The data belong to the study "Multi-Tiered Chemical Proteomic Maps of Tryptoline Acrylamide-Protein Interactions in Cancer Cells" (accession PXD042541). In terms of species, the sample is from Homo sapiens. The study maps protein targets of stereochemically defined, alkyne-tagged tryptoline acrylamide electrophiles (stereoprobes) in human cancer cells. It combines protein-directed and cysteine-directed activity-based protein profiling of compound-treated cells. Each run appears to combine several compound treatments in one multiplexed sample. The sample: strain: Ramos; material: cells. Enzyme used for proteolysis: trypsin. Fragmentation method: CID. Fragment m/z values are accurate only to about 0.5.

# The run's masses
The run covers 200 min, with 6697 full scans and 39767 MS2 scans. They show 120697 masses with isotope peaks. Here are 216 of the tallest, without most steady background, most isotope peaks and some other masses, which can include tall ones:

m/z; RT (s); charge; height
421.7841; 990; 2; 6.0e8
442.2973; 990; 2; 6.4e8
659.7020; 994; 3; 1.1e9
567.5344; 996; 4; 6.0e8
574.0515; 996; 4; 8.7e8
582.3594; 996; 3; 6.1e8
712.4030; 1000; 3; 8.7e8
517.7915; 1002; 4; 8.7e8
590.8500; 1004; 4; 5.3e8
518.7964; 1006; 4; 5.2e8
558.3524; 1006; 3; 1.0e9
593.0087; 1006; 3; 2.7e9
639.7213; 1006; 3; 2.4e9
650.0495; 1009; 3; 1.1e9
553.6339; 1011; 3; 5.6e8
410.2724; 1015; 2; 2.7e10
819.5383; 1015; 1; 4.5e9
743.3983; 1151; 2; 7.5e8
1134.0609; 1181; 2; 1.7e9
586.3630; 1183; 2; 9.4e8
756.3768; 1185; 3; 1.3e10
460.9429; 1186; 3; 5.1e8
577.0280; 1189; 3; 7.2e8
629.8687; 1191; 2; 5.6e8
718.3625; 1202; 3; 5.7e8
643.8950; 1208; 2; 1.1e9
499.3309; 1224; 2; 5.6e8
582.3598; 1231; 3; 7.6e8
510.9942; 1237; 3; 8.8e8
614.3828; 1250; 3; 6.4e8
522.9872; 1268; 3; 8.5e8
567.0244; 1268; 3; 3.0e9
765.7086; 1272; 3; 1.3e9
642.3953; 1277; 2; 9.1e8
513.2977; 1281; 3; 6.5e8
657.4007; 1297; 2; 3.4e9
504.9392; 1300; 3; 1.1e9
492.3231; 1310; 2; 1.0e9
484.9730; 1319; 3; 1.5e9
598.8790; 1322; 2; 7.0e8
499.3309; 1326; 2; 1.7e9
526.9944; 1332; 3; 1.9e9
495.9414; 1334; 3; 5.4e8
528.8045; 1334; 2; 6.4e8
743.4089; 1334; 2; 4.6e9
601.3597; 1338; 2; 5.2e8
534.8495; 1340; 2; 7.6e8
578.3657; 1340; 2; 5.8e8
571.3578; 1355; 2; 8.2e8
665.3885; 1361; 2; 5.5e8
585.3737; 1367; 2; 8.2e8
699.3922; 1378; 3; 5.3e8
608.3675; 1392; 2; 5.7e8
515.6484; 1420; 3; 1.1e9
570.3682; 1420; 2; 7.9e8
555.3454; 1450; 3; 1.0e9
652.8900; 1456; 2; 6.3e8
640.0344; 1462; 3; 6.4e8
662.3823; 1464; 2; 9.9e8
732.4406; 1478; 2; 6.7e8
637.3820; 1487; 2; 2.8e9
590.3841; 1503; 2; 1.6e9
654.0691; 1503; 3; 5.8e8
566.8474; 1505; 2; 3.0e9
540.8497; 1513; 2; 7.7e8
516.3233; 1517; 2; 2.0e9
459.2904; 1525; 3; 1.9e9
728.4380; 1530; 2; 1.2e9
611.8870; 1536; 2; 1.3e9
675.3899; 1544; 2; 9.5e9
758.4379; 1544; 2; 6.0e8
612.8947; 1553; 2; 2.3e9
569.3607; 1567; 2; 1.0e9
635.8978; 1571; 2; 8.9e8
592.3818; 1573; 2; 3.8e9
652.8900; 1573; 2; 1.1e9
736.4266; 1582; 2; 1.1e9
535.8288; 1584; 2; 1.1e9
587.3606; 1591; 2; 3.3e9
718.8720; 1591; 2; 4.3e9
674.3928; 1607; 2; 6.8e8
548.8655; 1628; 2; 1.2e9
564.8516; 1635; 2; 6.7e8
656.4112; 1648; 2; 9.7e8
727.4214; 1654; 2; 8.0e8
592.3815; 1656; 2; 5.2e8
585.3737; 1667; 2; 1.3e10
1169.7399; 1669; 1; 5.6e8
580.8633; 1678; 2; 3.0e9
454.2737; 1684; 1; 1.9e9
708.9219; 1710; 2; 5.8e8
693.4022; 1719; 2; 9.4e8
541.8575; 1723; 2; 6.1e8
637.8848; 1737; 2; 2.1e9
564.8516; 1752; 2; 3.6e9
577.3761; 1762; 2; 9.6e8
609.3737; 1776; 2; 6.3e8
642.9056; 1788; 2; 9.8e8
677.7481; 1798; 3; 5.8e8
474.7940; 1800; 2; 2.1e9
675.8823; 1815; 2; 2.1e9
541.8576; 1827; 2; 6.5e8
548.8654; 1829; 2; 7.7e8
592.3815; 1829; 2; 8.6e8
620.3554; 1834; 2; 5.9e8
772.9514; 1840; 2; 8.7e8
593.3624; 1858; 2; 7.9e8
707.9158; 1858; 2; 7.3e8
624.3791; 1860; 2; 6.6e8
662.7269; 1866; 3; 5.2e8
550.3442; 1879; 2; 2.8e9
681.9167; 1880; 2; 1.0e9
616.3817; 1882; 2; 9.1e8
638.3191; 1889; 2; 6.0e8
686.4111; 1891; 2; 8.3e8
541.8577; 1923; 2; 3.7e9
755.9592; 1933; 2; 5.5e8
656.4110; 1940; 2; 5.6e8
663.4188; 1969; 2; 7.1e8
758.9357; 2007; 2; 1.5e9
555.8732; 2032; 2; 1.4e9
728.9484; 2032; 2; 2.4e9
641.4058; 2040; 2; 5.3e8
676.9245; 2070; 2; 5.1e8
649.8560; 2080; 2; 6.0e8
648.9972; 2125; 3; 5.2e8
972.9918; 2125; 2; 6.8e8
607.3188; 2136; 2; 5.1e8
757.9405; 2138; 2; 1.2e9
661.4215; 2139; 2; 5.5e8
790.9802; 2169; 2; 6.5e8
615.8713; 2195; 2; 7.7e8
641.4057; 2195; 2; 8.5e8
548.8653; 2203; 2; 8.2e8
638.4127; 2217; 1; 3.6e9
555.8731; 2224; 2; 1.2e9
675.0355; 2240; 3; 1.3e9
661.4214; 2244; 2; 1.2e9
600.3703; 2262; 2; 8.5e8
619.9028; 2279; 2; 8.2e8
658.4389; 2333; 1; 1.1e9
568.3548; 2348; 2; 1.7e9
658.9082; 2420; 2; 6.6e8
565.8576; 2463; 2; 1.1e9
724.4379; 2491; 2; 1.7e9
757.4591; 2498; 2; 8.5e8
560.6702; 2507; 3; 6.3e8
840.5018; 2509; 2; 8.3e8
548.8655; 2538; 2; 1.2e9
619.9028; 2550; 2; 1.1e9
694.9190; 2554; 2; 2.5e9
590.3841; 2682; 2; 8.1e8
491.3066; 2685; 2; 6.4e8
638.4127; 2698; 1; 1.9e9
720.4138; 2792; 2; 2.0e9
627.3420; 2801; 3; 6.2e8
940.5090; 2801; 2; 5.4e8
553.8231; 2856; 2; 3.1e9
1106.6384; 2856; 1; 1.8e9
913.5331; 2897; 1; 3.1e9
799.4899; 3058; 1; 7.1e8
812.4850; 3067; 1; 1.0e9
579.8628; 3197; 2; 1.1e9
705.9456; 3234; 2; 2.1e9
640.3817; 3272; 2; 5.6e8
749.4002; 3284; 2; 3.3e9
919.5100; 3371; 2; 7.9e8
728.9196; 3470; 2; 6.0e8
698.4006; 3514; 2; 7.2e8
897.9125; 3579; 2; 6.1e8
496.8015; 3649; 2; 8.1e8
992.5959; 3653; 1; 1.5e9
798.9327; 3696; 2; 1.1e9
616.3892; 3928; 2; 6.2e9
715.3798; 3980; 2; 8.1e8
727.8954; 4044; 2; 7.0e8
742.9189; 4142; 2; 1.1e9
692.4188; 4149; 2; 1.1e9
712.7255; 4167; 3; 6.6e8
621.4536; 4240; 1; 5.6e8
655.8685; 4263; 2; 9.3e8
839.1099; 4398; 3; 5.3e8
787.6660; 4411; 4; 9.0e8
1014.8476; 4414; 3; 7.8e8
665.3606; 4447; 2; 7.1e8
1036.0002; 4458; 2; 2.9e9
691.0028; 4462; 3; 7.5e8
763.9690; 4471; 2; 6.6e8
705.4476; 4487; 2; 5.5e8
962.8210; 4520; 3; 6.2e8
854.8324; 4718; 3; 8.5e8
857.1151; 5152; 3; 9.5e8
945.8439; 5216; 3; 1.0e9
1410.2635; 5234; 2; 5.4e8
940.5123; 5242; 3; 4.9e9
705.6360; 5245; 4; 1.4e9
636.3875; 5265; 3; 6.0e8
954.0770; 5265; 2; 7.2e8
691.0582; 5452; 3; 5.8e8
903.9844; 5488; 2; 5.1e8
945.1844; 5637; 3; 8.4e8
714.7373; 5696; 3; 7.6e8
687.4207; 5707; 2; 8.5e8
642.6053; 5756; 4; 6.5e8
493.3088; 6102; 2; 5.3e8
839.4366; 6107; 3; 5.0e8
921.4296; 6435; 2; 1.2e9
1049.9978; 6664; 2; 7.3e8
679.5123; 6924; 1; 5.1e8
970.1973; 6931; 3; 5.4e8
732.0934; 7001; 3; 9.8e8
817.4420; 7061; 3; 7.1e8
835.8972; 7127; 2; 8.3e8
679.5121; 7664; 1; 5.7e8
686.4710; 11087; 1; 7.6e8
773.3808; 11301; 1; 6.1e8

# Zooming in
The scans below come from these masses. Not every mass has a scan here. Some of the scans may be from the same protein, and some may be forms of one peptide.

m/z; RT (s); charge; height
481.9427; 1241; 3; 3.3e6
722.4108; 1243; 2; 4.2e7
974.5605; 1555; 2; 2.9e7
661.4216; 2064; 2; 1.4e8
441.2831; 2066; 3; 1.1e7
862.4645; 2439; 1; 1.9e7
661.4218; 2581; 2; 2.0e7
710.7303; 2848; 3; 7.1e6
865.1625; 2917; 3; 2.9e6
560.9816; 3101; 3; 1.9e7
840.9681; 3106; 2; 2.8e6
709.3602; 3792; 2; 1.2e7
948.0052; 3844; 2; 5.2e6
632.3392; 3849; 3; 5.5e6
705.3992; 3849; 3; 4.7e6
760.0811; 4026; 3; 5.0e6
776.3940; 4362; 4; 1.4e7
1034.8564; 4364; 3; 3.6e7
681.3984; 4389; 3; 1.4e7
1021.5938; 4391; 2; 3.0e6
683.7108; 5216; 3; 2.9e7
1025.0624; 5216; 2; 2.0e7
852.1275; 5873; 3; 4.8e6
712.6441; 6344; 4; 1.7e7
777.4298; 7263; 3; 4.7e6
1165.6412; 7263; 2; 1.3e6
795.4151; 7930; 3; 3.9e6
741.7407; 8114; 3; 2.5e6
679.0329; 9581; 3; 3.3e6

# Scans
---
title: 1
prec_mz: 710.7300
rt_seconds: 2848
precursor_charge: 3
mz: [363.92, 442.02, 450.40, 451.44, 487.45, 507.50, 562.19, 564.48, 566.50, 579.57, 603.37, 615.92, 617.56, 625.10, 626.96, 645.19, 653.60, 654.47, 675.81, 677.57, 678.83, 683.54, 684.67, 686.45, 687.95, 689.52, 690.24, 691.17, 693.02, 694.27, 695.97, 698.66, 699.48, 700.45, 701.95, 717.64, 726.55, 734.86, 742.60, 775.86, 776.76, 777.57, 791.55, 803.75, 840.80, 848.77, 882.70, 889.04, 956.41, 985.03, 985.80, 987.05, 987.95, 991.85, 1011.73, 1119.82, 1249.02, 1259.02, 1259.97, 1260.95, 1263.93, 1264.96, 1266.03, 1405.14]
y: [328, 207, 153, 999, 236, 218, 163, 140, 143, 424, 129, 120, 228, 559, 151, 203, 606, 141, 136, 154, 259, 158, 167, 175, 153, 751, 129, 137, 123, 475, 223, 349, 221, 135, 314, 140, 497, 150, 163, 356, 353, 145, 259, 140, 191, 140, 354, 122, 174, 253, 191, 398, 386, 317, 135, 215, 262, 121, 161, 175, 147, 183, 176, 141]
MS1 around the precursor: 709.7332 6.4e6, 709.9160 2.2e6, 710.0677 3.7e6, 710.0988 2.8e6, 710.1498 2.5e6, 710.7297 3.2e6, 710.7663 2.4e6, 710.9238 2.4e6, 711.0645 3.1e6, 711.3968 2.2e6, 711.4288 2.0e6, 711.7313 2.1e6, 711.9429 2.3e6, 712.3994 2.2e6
Fragment matches:
451.44 y1
579.57 y2
726.55 y3
363.92 y3++
882.70 y5
442.02 y5++
1011.73 y6
626.96 y8++
617.56 b3
791.55 b5
991.85 b7
1119.82 b8
625.10 b9++
653.60 b10++
840.80 b13++
694.27 b11-H2O++
487.45 b2-NH3 or b7-H2O++
Proposed sequence: [TMTpro]-AQLSSSLQEGVM[Oxidation]QK[TMTpro]
Confidence: 0.99
Source protein: Histone-lysine N-methyltransferase NSD2 (NSD2, O96028)

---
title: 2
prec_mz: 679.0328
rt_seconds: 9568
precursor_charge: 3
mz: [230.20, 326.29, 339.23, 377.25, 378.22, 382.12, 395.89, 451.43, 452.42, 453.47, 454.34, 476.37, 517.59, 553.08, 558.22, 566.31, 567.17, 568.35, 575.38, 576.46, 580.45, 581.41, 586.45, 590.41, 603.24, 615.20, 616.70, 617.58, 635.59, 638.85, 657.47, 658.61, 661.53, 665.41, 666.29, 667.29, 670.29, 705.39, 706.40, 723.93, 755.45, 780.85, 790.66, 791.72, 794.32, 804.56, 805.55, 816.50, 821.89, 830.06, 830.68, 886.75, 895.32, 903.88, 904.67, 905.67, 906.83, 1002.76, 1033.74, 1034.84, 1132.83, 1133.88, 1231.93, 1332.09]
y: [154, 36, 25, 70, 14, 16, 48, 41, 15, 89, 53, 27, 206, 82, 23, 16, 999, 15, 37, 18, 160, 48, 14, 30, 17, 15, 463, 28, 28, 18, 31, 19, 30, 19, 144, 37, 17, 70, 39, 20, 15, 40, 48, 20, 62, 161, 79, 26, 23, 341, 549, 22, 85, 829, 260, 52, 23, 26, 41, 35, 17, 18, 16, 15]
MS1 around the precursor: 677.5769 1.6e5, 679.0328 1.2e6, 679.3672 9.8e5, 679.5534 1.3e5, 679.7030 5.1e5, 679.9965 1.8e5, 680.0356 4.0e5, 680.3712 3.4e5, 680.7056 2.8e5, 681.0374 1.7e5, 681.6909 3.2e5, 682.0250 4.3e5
Fragment matches:
230.20 y2
377.25 y3
476.37 y4
590.41 y5
705.39 y6
804.56 y7
1002.76 y9
580.45 b2
790.66 b4
905.67 b5
453.47 b5++
1033.74 b6
517.59 b6++
1132.83 b7
567.17 b7++
1231.93 b8
616.70 b8++
666.29 b9++
830.06 b12++
903.88 b13++
378.22 y3 iso1
581.41 b2 iso1
706.40 y6 iso1
791.72 b4 iso1
805.55 y7 iso1
906.83 b5 iso1
Proposed sequence: [TMTpro]-FQPLDQVVVDNVFPN
Confidence: 0.99
Source protein: Ribonuclease H2 subunit B (RNASEH2B, Q5TBB1)

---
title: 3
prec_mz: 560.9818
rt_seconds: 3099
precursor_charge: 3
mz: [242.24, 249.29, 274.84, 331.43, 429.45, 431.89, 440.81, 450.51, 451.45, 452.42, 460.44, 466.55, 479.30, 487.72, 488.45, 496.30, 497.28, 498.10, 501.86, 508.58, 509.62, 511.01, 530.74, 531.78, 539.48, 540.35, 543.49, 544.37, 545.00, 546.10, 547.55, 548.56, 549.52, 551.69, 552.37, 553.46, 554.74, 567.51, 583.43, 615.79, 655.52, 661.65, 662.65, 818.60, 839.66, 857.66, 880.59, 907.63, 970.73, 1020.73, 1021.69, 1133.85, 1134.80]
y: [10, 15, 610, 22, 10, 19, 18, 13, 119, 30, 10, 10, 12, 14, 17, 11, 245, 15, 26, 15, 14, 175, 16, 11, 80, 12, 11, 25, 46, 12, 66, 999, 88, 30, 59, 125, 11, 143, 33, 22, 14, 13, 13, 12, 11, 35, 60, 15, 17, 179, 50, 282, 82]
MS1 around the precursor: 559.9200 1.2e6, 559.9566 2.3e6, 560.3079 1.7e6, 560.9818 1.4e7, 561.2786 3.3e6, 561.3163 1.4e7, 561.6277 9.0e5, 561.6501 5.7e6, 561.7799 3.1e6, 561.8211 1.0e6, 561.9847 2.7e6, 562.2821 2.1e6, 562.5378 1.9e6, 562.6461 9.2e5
Fragment matches:
451.45 y1
548.56 y2
274.84 y2++
331.43 y3++
857.66 b8
1020.73 b9
511.01 b9++
1133.85 b10
567.51 b10++
501.86 b9-H2O++
452.42 y1 iso1
549.52 y2 iso1
1021.69 b9 iso1
1134.80 b10 iso1
Proposed sequence: YAHGLISDYIPK[TMTpro]
Confidence: 0.98
Source protein: Ribonuclease H2 subunit B (RNASEH2B, Q5TBB1)

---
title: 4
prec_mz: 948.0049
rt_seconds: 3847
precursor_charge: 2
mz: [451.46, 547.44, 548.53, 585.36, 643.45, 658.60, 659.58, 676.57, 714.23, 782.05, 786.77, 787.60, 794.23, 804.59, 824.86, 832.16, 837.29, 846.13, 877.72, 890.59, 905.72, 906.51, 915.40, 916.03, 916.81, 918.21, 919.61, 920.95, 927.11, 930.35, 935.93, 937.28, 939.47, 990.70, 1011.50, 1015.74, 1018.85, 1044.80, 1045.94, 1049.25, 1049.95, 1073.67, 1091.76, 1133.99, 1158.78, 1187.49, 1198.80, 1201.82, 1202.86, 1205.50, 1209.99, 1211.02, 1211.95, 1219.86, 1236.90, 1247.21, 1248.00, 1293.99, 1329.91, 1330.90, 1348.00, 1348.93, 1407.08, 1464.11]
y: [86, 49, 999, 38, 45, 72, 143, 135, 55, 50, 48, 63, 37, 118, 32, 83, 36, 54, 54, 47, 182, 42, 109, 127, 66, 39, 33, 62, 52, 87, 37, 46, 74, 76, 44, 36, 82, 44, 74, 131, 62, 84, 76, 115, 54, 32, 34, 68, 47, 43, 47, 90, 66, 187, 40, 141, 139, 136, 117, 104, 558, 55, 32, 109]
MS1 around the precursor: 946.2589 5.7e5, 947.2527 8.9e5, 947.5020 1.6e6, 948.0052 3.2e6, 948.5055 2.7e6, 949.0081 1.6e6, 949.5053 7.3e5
Fragment matches:
451.46 y1
548.53 y2
676.57 y3
804.59 y4
905.72 y5
1018.85 y6
1133.99 y7
1293.99 y8
1407.08 y9
1464.11 y10
846.13 y12++
877.72 b8
990.70 b9
1091.76 b10
1219.86 b11
1348.00 b12
658.60 y3-H2O
659.58 y3-NH3
786.77 y4-H2O
787.60 y4-NH3
1073.67 b10-H2O
1201.82 b11-H2O
1329.91 b12-H2O
1348.93 b12 iso1
Proposed sequence: FGQVGLC[Carbamidomethyl]DLTQQPK[TMTpro]
Confidence: 0.99
Source protein: WD repeat-containing protein 76 (WDR76, Q9H967)

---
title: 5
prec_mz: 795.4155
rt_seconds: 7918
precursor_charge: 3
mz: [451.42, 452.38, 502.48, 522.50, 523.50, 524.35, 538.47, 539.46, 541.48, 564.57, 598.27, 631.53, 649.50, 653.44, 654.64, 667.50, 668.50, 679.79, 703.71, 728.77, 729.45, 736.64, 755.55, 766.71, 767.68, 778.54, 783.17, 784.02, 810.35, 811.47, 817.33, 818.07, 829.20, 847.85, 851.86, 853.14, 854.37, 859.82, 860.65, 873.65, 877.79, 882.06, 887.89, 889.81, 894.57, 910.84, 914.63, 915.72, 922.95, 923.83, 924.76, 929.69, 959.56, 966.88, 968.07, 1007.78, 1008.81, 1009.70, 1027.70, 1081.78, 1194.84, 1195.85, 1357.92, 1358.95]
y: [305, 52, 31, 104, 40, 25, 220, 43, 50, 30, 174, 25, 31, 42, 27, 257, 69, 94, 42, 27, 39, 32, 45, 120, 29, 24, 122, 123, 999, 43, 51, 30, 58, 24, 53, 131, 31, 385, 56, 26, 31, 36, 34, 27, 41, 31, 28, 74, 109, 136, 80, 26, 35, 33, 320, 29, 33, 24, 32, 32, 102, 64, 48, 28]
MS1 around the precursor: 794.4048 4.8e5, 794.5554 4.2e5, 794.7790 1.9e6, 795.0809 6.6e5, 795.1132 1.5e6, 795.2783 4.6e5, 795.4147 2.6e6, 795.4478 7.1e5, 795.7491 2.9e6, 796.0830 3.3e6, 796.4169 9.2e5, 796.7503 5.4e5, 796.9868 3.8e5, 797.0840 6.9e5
Fragment matches:
451.42 y1
538.47 y2
667.50 y3
766.71 y4
1027.70 y6
1194.84 b7
598.27 b7++
679.79 b8++
810.35 b10++
859.82 b11++
923.83 b12++
649.50 y3-H2O
452.38 y1 iso1
539.46 y2 iso1
668.50 y3 iso1
767.68 y4 iso1
1195.85 b7 iso1
Proposed sequence: [TMTpro]-EQEFQDIYNFVESK[TMTpro]
Confidence: 0.99
Source protein: Origin recognition complex subunit 1 (ORC1, Q13415)

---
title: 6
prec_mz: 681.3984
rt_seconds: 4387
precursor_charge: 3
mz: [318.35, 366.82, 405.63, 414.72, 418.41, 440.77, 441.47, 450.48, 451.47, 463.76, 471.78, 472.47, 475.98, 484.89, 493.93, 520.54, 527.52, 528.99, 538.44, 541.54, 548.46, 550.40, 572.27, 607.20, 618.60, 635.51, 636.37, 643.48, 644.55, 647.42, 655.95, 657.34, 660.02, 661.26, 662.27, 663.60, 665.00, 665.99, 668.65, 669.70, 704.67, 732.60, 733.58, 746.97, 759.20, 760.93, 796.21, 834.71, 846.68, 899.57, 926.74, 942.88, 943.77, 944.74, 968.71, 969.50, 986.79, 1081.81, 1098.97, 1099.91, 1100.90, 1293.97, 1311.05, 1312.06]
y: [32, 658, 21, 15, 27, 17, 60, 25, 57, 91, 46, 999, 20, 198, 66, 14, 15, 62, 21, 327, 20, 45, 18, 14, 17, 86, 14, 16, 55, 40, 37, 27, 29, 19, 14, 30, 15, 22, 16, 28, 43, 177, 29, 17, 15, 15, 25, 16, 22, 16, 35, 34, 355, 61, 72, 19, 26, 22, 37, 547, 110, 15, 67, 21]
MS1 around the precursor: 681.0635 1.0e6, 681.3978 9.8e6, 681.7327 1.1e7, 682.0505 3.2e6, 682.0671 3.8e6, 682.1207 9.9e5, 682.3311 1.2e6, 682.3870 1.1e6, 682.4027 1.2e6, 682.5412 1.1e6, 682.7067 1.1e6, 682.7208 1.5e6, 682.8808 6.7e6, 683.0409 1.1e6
Fragment matches:
451.47 y1
538.44 y2
635.51 y3
318.35 y3++
732.60 y4
366.82 y4++
846.68 y5
943.77 y6
472.47 y6++
528.99 y7++
418.41 b1
644.55 b3
986.79 b7
493.93 b7++
1099.91 b8
550.40 b8++
655.95 b10++
704.67 b11++
926.74 y6-NH3
968.71 b7-H2O
484.89 b7-H2O++
1081.81 b8-H2O
541.54 b8-H2O++
636.37 y3 iso1
733.58 y4 iso1
944.74 y6 iso1
1100.90 b8 iso1
Proposed sequence: [TMTpro]-LPEPSASLPNPPSK[TMTpro]
Confidence: 0.99
Source protein: Ribonuclease H2 subunit B (RNASEH2B, Q5TBB1)

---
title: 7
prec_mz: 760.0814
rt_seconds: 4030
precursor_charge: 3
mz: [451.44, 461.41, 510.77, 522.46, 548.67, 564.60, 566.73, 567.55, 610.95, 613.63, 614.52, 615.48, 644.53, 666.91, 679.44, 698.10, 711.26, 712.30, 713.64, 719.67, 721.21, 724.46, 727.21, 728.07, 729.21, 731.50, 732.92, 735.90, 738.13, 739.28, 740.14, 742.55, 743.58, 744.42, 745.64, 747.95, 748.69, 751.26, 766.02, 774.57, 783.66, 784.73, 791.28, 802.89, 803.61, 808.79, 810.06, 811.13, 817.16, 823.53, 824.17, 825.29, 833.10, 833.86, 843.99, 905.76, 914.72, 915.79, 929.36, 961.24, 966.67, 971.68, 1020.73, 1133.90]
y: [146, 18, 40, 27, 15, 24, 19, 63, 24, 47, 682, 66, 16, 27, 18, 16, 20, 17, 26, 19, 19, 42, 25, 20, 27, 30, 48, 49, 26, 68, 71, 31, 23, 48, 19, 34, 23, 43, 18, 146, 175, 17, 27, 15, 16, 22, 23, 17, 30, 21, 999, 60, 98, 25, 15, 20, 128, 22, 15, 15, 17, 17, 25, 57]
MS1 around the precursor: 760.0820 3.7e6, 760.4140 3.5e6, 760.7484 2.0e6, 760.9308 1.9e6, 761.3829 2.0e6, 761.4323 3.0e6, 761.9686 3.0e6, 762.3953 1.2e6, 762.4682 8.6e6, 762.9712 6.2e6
Fragment matches:
451.44 y1
614.52 y2
713.64 y3
774.57 b5
1020.73 b7
1133.90 b8
567.55 b8++
610.95 b9++
783.66 b12++
833.10 b13++
914.72 b14++
824.17 b13-H2O++
615.48 y2 iso1
Proposed sequence: [TMTpro]-ANLNGM[Oxidation]VISEDTVYK[TMTpro]
Confidence: 0.99
Source protein: WD repeat-containing protein 76 (WDR76, Q9H967)

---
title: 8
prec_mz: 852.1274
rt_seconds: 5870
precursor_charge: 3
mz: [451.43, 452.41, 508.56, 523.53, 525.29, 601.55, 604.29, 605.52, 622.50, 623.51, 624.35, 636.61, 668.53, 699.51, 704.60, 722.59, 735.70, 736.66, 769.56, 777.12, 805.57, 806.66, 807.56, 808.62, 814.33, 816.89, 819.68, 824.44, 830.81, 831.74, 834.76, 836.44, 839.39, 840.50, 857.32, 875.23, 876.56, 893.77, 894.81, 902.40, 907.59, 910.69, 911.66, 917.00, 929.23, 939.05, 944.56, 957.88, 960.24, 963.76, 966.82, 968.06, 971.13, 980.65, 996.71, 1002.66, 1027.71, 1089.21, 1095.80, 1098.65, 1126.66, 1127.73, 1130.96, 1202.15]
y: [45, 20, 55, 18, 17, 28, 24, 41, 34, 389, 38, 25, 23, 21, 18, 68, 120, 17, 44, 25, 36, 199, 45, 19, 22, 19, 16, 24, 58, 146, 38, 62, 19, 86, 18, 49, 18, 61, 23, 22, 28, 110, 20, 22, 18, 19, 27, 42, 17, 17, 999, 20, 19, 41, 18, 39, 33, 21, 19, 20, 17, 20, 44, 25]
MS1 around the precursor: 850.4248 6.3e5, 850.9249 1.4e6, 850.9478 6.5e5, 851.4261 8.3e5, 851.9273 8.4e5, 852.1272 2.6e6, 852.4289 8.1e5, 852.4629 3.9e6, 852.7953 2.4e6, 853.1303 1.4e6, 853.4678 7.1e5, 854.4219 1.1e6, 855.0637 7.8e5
Fragment matches:
451.43 y1
508.56 y2
623.51 y3
722.59 y4
893.77 y6
980.65 y7
777.12 y12++
875.23 y14++
910.69 y15++
636.61 b3
735.70 b4
806.66 b5
1002.66 b7
1130.96 b8
601.55 b9++
831.74 b13++
966.82 b16++
605.52 y3-H2O
624.35 y3 iso1
736.66 b4 iso1
807.56 b5 iso1
894.81 y6 iso1
Proposed sequence: [TMTpro]-FALVAPVQAEEDSGNVN[Deamidated]GK[TMTpro]
Confidence: 0.90
Source protein: Histone-lysine N-methyltransferase NSD2 (NSD2, O96028)

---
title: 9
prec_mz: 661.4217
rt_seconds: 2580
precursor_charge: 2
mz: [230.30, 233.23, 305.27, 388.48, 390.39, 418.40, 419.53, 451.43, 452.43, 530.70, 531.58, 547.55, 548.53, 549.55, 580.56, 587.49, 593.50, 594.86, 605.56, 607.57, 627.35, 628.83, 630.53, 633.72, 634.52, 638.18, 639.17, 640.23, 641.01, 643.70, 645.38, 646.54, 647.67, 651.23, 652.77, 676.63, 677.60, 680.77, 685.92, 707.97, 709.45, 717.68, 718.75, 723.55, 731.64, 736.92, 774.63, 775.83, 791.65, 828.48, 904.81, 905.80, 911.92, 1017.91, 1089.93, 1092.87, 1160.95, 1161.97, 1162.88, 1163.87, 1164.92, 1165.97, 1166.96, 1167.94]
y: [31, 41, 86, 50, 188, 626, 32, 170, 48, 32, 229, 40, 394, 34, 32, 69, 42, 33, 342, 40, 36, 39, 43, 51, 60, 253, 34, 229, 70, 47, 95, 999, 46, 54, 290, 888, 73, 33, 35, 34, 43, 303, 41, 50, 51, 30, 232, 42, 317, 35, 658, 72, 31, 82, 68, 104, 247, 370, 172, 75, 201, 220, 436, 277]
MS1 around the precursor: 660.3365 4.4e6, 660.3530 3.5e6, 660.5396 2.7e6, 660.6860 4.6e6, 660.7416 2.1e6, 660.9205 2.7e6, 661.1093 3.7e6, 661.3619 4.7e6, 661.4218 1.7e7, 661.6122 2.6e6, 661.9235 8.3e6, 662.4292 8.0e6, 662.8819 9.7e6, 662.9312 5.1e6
Fragment matches:
451.43 y1
548.53 y2
605.56 y3
676.63 y4
791.65 y5
904.81 y6
418.40 b1
531.58 b2
646.54 b3
717.68 b4
774.63 b5
587.49 y3-H2O
390.39 a1
652.77 prec-H2O++
419.53 b1 iso1
452.43 y1 iso1
549.55 y2 iso1
647.67 b3 iso1
677.60 y4 iso1
718.75 b4 iso1
905.80 y6 iso1
Proposed sequence: [TMTpro]-IIDAGPK[TMTpro]
Confidence: 0.99
Source protein: Histone-lysine N-methyltransferase NSD2 (NSD2, O96028) (or a close relative)

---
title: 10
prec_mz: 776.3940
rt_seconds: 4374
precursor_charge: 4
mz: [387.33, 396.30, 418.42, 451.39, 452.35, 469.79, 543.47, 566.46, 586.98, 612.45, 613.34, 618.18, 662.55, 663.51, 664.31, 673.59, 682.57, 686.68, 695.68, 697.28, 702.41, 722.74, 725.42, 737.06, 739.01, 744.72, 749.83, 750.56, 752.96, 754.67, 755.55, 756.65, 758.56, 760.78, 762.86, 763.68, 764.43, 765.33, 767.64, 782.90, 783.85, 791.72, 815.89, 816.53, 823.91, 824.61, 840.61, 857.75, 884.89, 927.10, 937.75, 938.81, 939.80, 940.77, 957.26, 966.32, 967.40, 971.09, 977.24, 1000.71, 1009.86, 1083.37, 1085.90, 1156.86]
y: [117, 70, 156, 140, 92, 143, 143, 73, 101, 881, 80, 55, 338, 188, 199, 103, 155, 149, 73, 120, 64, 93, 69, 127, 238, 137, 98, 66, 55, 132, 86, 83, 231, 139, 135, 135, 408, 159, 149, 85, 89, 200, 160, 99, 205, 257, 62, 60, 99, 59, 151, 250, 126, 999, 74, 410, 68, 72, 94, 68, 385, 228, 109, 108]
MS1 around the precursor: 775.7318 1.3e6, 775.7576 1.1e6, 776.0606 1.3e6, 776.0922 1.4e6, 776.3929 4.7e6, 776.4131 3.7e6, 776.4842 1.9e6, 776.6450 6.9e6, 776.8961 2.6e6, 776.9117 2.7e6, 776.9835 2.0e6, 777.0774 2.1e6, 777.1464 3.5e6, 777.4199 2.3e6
Fragment matches:
451.39 y3
566.46 y4
695.68 y5
824.61 y6
686.68 y8++
937.75 y13++
966.32 y14++
1009.86 y15++
1083.37 y16++
722.74 y16+++
1156.86 y17++
791.72 b5
938.81 b6
1085.90 b7
957.26 y14-H2O++
1000.71 y15-H2O++
857.75 b14-H2O++
737.06 b11++ or y9++
763.68 b12-H2O++ or a5
939.80 b6 iso1
Proposed sequence: [TMTpro]-VQSTAFFSGDQASTDK[TMTpro]EEDYIR
Confidence: 0.99
Source protein: Ribonuclease H2 subunit B (RNASEH2B, Q5TBB1)

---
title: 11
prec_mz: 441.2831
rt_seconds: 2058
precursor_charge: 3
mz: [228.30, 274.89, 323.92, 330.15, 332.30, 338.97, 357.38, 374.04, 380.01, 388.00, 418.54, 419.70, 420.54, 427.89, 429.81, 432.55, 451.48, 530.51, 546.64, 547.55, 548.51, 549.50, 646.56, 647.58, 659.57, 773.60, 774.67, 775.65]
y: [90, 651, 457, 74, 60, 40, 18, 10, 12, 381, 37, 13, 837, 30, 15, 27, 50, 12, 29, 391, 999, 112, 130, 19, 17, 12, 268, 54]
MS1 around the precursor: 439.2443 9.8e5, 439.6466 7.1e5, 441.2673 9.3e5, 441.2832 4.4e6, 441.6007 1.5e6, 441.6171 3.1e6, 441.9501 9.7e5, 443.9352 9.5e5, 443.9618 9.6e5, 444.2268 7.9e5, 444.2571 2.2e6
Same neutral mass as scan 9, at another charge, but 9 min earlier. Recurring here: that scan's b1, b3, b5, y1 and y2.
Fragment matches:
451.48 y1
548.51 y2
274.89 y2++
338.97 y4++
418.54 b1
646.56 b3
323.92 b3++
774.67 b5
388.00 b5++
419.70 b1 iso1
549.50 y2 iso1
647.58 b3 iso1
775.65 b5 iso1
Proposed sequence: [TMTpro]-IIDAGPK[TMTpro]
Confidence: 0.90
Source protein: Histone-lysine N-methyltransferase NSD2 (NSD2, O96028) (or a close relative)

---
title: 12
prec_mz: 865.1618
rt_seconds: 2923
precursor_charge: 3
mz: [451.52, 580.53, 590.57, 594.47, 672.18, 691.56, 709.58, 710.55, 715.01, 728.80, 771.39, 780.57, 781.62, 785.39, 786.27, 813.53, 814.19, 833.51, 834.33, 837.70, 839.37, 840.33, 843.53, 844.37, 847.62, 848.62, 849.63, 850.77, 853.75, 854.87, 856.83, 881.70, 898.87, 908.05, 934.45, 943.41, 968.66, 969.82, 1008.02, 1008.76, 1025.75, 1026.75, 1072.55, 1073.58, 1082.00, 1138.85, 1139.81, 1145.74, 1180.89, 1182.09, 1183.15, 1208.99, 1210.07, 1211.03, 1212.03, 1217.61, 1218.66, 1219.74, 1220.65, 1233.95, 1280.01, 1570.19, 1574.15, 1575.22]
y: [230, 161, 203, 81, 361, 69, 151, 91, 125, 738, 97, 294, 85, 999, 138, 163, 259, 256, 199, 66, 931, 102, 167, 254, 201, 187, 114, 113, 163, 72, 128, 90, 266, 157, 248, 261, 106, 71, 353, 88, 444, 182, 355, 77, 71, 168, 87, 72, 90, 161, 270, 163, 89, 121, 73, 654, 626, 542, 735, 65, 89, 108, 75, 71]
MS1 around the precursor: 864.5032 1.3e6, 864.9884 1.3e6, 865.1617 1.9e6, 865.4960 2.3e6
Fragment matches:
451.52 y1
580.53 y2
709.58 y3
780.57 y4
881.70 y5
968.66 y6
1025.75 y7
1138.85 y8
672.18 b6++
728.80 b7++
785.39 b8++
813.53 b9++
943.41 b12++
1008.02 b13++
1072.55 b14++
691.56 y3-H2O
1233.95 y9-H2O
898.87 b11-H2O++
590.57 a3 or b5++
710.55 y3 iso1
781.62 y4 iso1
969.82 y6 iso1
1026.75 y7 iso1
1139.81 y8 iso1
Proposed sequence: [TMTpro]-QANK[TMTpro]EYLLGSTAEEK[TMTpro]
Confidence: 0.99
Source protein: Eukaryotic translation elongation factor 1 epsilon-1 (EEF1E1, O43324)

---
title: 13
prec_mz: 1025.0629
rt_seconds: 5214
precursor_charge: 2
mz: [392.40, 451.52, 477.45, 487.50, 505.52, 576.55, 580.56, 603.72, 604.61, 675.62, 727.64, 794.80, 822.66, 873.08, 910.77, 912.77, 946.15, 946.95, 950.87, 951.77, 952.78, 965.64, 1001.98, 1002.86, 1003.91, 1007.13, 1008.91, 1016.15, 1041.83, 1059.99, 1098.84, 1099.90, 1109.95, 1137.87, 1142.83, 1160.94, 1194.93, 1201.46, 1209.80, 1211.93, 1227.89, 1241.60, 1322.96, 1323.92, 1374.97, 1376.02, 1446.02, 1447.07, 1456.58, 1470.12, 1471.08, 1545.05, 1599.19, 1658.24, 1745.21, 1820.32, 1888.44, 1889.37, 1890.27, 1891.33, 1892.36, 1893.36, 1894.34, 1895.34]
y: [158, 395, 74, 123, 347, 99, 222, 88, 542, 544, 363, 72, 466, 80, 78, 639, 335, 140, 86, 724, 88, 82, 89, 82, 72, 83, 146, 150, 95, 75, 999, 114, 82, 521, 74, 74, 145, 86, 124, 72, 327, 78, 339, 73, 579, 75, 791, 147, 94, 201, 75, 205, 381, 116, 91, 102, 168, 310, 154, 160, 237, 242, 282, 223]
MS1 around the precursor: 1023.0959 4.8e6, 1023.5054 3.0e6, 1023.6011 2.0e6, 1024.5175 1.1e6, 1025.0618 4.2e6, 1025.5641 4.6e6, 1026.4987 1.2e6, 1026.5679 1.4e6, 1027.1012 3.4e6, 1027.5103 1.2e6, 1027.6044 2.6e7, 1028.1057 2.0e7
Fragment matches:
451.52 y1
580.56 y2
727.64 y3
912.77 y5
1041.83 y6
1098.84 y7
1227.89 y8
1374.97 y9
1446.02 y10
1545.05 y11
1658.24 y12
392.40 b1
505.52 b2
604.61 b3
675.62 b4
822.66 b5
951.77 b6
1008.91 b7
1137.87 b8
1194.93 b9
1322.96 b10
1470.12 b11
1599.19 b12
1209.80 y8-H2O
487.50 b2-H2O
477.45 a2
576.55 a3
794.80 a5
1016.15 prec-H2O++
952.78 b6 iso1
1099.90 y7 iso1
1323.92 b10 iso1
1376.02 y9 iso1
1447.07 y10 iso1
1471.08 b11 iso1
Proposed sequence: [TMTpro]-SLVAFEGEGQFEK[TMTpro]
Confidence: 0.99
Source protein: Histone-lysine N-methyltransferase NSD2 (NSD2, O96028)

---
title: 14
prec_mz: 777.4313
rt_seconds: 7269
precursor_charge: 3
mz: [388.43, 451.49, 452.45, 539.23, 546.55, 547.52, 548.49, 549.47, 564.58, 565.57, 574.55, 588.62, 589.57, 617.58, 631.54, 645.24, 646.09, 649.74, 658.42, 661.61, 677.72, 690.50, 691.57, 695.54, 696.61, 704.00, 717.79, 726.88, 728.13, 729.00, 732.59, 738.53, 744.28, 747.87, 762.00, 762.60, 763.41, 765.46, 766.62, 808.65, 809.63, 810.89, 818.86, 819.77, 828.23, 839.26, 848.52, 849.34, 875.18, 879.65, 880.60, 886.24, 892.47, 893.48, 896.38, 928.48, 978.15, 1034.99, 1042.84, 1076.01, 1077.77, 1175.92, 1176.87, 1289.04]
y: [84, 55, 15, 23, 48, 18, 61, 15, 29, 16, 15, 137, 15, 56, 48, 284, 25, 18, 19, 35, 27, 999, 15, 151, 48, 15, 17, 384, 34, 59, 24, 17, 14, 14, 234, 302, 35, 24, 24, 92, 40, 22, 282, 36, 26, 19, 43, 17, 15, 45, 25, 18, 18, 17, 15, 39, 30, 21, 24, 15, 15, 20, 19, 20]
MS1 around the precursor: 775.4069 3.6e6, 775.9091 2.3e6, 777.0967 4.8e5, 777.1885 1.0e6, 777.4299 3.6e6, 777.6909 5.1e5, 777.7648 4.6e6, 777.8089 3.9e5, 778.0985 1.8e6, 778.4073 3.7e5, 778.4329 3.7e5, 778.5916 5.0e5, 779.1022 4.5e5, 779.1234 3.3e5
Fragment matches:
695.54 y3
808.65 y4
879.65 y5
1042.84 y6
631.54 b3
588.62 b8++
645.24 b9++
726.88 b10++
762.00 b11++
818.86 b12++
1034.99 b13++
690.50 a4 or b13+++
696.61 y3 iso1
880.60 y5 iso1
Proposed sequence: [TMTpro]-LNVSQDDVLYALK[TMTpro]DE
Confidence: 0.90
Source protein: Origin recognition complex subunit 1 (ORC1, Q13415)

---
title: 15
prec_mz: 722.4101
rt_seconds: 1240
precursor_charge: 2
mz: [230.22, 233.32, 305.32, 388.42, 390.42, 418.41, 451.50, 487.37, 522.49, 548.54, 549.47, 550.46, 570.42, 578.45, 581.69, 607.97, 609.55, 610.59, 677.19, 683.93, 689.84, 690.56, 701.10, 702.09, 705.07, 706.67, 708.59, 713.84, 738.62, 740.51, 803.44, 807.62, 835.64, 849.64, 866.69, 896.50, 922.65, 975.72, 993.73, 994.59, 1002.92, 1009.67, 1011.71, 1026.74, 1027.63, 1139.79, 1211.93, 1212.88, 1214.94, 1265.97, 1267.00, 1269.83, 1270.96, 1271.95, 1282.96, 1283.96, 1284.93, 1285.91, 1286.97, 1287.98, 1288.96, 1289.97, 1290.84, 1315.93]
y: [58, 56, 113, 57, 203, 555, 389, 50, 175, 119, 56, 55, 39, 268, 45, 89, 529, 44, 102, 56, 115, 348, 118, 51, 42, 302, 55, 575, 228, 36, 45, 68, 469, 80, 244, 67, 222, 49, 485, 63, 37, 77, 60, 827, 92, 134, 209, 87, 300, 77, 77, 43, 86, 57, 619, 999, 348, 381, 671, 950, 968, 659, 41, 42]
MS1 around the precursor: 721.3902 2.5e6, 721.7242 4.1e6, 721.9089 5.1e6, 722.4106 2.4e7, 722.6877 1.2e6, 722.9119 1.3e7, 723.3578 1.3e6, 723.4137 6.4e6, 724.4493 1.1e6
Fragment matches:
451.50 y1
522.49 y2
609.55 y3
738.62 y4
866.69 y5
1026.74 y6
418.41 b1
578.45 b2
706.67 b3
835.64 b4
922.65 b5
993.73 b6
849.64 y5-NH3
1009.67 y6-NH3
975.72 b6-H2O
390.42 a1
807.62 a4
713.84 prec-H2O++
610.59 y3 iso1
994.59 b6 iso1
1027.63 y6 iso1
Proposed sequence: [TMTpro]-LC[Carbamidomethyl]QESAK[TMTpro]
Confidence: 0.99
Source protein: Histone-lysine N-methyltransferase NSD2 (NSD2, O96028)

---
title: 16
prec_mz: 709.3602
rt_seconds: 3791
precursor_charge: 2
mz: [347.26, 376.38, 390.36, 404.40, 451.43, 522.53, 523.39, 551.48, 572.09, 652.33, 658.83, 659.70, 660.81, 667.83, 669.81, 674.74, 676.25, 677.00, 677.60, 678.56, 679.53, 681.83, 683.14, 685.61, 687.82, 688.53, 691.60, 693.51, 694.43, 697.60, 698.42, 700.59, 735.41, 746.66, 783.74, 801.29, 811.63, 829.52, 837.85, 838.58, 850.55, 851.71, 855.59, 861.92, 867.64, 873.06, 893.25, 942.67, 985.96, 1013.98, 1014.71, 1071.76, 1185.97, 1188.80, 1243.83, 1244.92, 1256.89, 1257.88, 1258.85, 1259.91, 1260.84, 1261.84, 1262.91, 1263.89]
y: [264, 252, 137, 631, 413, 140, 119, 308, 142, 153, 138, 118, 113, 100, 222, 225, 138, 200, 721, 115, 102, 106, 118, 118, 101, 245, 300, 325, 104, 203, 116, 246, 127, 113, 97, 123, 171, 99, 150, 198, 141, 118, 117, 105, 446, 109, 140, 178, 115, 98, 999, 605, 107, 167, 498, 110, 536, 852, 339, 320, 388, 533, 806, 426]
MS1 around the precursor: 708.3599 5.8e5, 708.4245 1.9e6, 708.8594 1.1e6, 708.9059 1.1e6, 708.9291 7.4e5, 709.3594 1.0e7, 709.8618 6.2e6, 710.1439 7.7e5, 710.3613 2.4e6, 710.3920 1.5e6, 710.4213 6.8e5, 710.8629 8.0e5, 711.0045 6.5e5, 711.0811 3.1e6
Fragment matches:
347.26 y3
867.64 y7
1014.71 y8
404.40 b1
551.48 b2
811.63 b4
942.67 b5
1071.76 b6
1243.83 b8
850.55 y7-NH3
376.38 a1
700.59 prec-H2O++
1244.92 b8 iso1
Proposed sequence: [TMTpro]-VFPYMEGDR
Confidence: 0.99
Source protein: Histone-lysine N-methyltransferase NSD2 (NSD2, O96028)

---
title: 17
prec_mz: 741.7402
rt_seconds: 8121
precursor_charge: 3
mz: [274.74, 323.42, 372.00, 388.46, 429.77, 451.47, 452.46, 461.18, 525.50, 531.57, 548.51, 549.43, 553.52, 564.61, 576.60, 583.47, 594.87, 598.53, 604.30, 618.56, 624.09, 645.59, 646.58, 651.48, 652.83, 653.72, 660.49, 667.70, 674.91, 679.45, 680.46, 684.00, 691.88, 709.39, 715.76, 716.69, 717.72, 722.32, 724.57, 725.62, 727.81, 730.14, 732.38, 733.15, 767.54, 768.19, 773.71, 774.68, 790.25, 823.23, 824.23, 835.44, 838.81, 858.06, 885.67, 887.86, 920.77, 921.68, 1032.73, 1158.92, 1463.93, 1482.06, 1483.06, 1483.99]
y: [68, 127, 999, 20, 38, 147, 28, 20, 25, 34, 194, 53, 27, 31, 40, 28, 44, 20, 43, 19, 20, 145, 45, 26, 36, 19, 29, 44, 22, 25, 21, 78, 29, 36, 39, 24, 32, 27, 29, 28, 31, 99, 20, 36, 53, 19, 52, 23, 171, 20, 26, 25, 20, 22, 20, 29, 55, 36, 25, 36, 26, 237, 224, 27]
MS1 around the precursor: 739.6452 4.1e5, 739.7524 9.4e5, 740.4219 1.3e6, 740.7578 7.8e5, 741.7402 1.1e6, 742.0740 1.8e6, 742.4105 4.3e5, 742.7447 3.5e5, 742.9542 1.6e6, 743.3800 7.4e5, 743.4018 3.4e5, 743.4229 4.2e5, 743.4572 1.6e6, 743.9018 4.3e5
Fragment matches:
451.47 y1
548.51 y2
645.59 y3
323.42 y3++
372.00 y4++
531.57 b2
660.49 b3
773.71 b4
920.77 b5
684.00 b9++
1482.06 b10
790.25 b11++
724.57 y4-H2O
1463.93 b10-H2O
452.46 y1 iso1
549.43 y2 iso1
646.58 y3 iso1
774.68 b4 iso1
921.68 b5 iso1
1483.06 b10 iso1
Proposed sequence: [TMTpro]-LLELFEDDSDPPPK[TMTpro]
Confidence: 0.99
Source protein: Origin recognition complex subunit 1 (ORC1, Q13415)

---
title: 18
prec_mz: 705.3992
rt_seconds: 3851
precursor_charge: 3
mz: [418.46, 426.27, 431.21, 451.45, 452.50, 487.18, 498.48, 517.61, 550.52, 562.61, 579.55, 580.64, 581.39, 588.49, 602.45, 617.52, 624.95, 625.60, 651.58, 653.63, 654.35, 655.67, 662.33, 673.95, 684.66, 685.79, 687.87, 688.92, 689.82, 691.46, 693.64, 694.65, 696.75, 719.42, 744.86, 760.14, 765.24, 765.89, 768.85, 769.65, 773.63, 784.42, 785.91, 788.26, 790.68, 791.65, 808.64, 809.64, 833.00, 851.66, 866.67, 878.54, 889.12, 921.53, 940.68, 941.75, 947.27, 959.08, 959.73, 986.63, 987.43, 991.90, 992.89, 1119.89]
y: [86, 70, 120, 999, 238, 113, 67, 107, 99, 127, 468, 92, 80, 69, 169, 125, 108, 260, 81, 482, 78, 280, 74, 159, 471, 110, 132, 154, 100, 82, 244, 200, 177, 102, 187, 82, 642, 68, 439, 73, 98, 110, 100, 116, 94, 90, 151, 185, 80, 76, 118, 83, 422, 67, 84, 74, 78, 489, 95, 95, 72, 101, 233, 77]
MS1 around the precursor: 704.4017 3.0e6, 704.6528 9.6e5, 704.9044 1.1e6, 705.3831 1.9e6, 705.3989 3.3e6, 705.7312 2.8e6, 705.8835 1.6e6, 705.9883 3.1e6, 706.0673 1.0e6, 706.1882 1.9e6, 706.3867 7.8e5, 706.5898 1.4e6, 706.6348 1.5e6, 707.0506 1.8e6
Against scan 1, this peptide measures about 15.99 Da lighter. The peaks in common include scan 1's b3, b8, b9++, b10++, y1 and y2. Shifted by that mass: scan 1's y5 to 866.67.
Fragment matches:
451.45 y1
579.55 y2
809.64 y4
866.67 y5
498.48 y6++
562.61 y7++
662.33 y9++
617.52 b3
878.54 b6
1119.89 b8
624.95 b9++
653.63 b10++
768.85 b12++
773.63 b5-H2O
452.50 y1 iso1
580.64 y2 iso1
Proposed sequence: [TMTpro]-AQLSSSLQEGVMQK[TMTpro]
Confidence: 0.99
Source protein: Histone-lysine N-methyltransferase NSD2 (NSD2, O96028)

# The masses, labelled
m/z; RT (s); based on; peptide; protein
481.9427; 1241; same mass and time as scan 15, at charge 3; [TMTpro]-LC[Carbamidomethyl]QESAK[TMTpro]; NSD2
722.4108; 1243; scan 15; [TMTpro]-LC[Carbamidomethyl]QESAK[TMTpro]; NSD2
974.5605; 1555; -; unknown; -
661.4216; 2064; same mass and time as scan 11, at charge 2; [TMTpro]-IIDAGPK[TMTpro]; NSD2 (or a close relative)
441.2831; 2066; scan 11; [TMTpro]-IIDAGPK[TMTpro]; NSD2 (or a close relative)
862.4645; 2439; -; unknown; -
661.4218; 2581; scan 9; [TMTpro]-IIDAGPK[TMTpro]; NSD2 (or a close relative)
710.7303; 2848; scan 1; [TMTpro]-AQLSSSLQEGVM[Oxidation]QK[TMTpro]; NSD2
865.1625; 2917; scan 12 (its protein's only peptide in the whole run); [TMTpro]-QANK[TMTpro]EYLLGSTAEEK[TMTpro]; EEF1E1 (rests on one peptide)
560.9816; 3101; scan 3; YAHGLISDYIPK[TMTpro]; RNASEH2B
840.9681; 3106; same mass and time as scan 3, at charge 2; YAHGLISDYIPK[TMTpro]; RNASEH2B
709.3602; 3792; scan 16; [TMTpro]-VFPYMEGDR; NSD2
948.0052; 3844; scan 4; FGQVGLC[Carbamidomethyl]DLTQQPK[TMTpro]; WDR76
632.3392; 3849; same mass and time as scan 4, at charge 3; FGQVGLC[Carbamidomethyl]DLTQQPK[TMTpro]; WDR76
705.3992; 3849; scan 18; [TMTpro]-AQLSSSLQEGVMQK[TMTpro]; NSD2
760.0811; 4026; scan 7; [TMTpro]-ANLNGM[Oxidation]VISEDTVYK[TMTpro]; WDR76
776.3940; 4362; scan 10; [TMTpro]-VQSTAFFSGDQASTDK[TMTpro]EEDYIR; RNASEH2B
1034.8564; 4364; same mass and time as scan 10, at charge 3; [TMTpro]-VQSTAFFSGDQASTDK[TMTpro]EEDYIR; RNASEH2B
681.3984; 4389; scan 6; [TMTpro]-LPEPSASLPNPPSK[TMTpro]; RNASEH2B
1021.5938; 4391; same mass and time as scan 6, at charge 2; [TMTpro]-LPEPSASLPNPPSK[TMTpro]; RNASEH2B
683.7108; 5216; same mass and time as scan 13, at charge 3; [TMTpro]-SLVAFEGEGQFEK[TMTpro]; NSD2
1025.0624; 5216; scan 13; [TMTpro]-SLVAFEGEGQFEK[TMTpro]; NSD2
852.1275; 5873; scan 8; [TMTpro]-FALVAPVQAEEDSGNVN[Deamidated]GK[TMTpro]; NSD2
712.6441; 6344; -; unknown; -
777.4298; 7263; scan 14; [TMTpro]-LNVSQDDVLYALK[TMTpro]DE; ORC1
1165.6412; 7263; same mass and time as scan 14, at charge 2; [TMTpro]-LNVSQDDVLYALK[TMTpro]DE; ORC1
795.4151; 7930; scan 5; [TMTpro]-EQEFQDIYNFVESK[TMTpro]; ORC1
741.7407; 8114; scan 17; [TMTpro]-LLELFEDDSDPPPK[TMTpro]; ORC1
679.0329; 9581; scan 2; [TMTpro]-FQPLDQVVVDNVFPN; RNASEH2B

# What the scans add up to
- Scans 1, 8, 9, 11, 13, 15, 16 and 18: 6 peptides of Histone-lysine N-methyltransferase NSD2 (NSD2, O96028). These scans cover residues 51-64, 280-299, 506-524, 936-944 and 1127-1133 of its 1365 residues. 1 of the peptides could also come from a close relative.
- Scans 2, 3, 6 and 10: 4 peptides of Ribonuclease H2 subunit B (RNASEH2B, Q5TBB1). These scans cover residues 110-124, 189-222 and 234-247 of its 312 residues.
- Scans 4 and 7: 2 peptides of WD repeat-containing protein 76 (WDR76, Q9H967). These scans cover residues 296-310 and 336-349 of its 626 residues.
- Scans 5, 14 and 17: 3 peptides of Origin recognition complex subunit 1 (ORC1, Q13415). These scans cover residues 68-81, 508-521 and 847-861 of its 861 residues.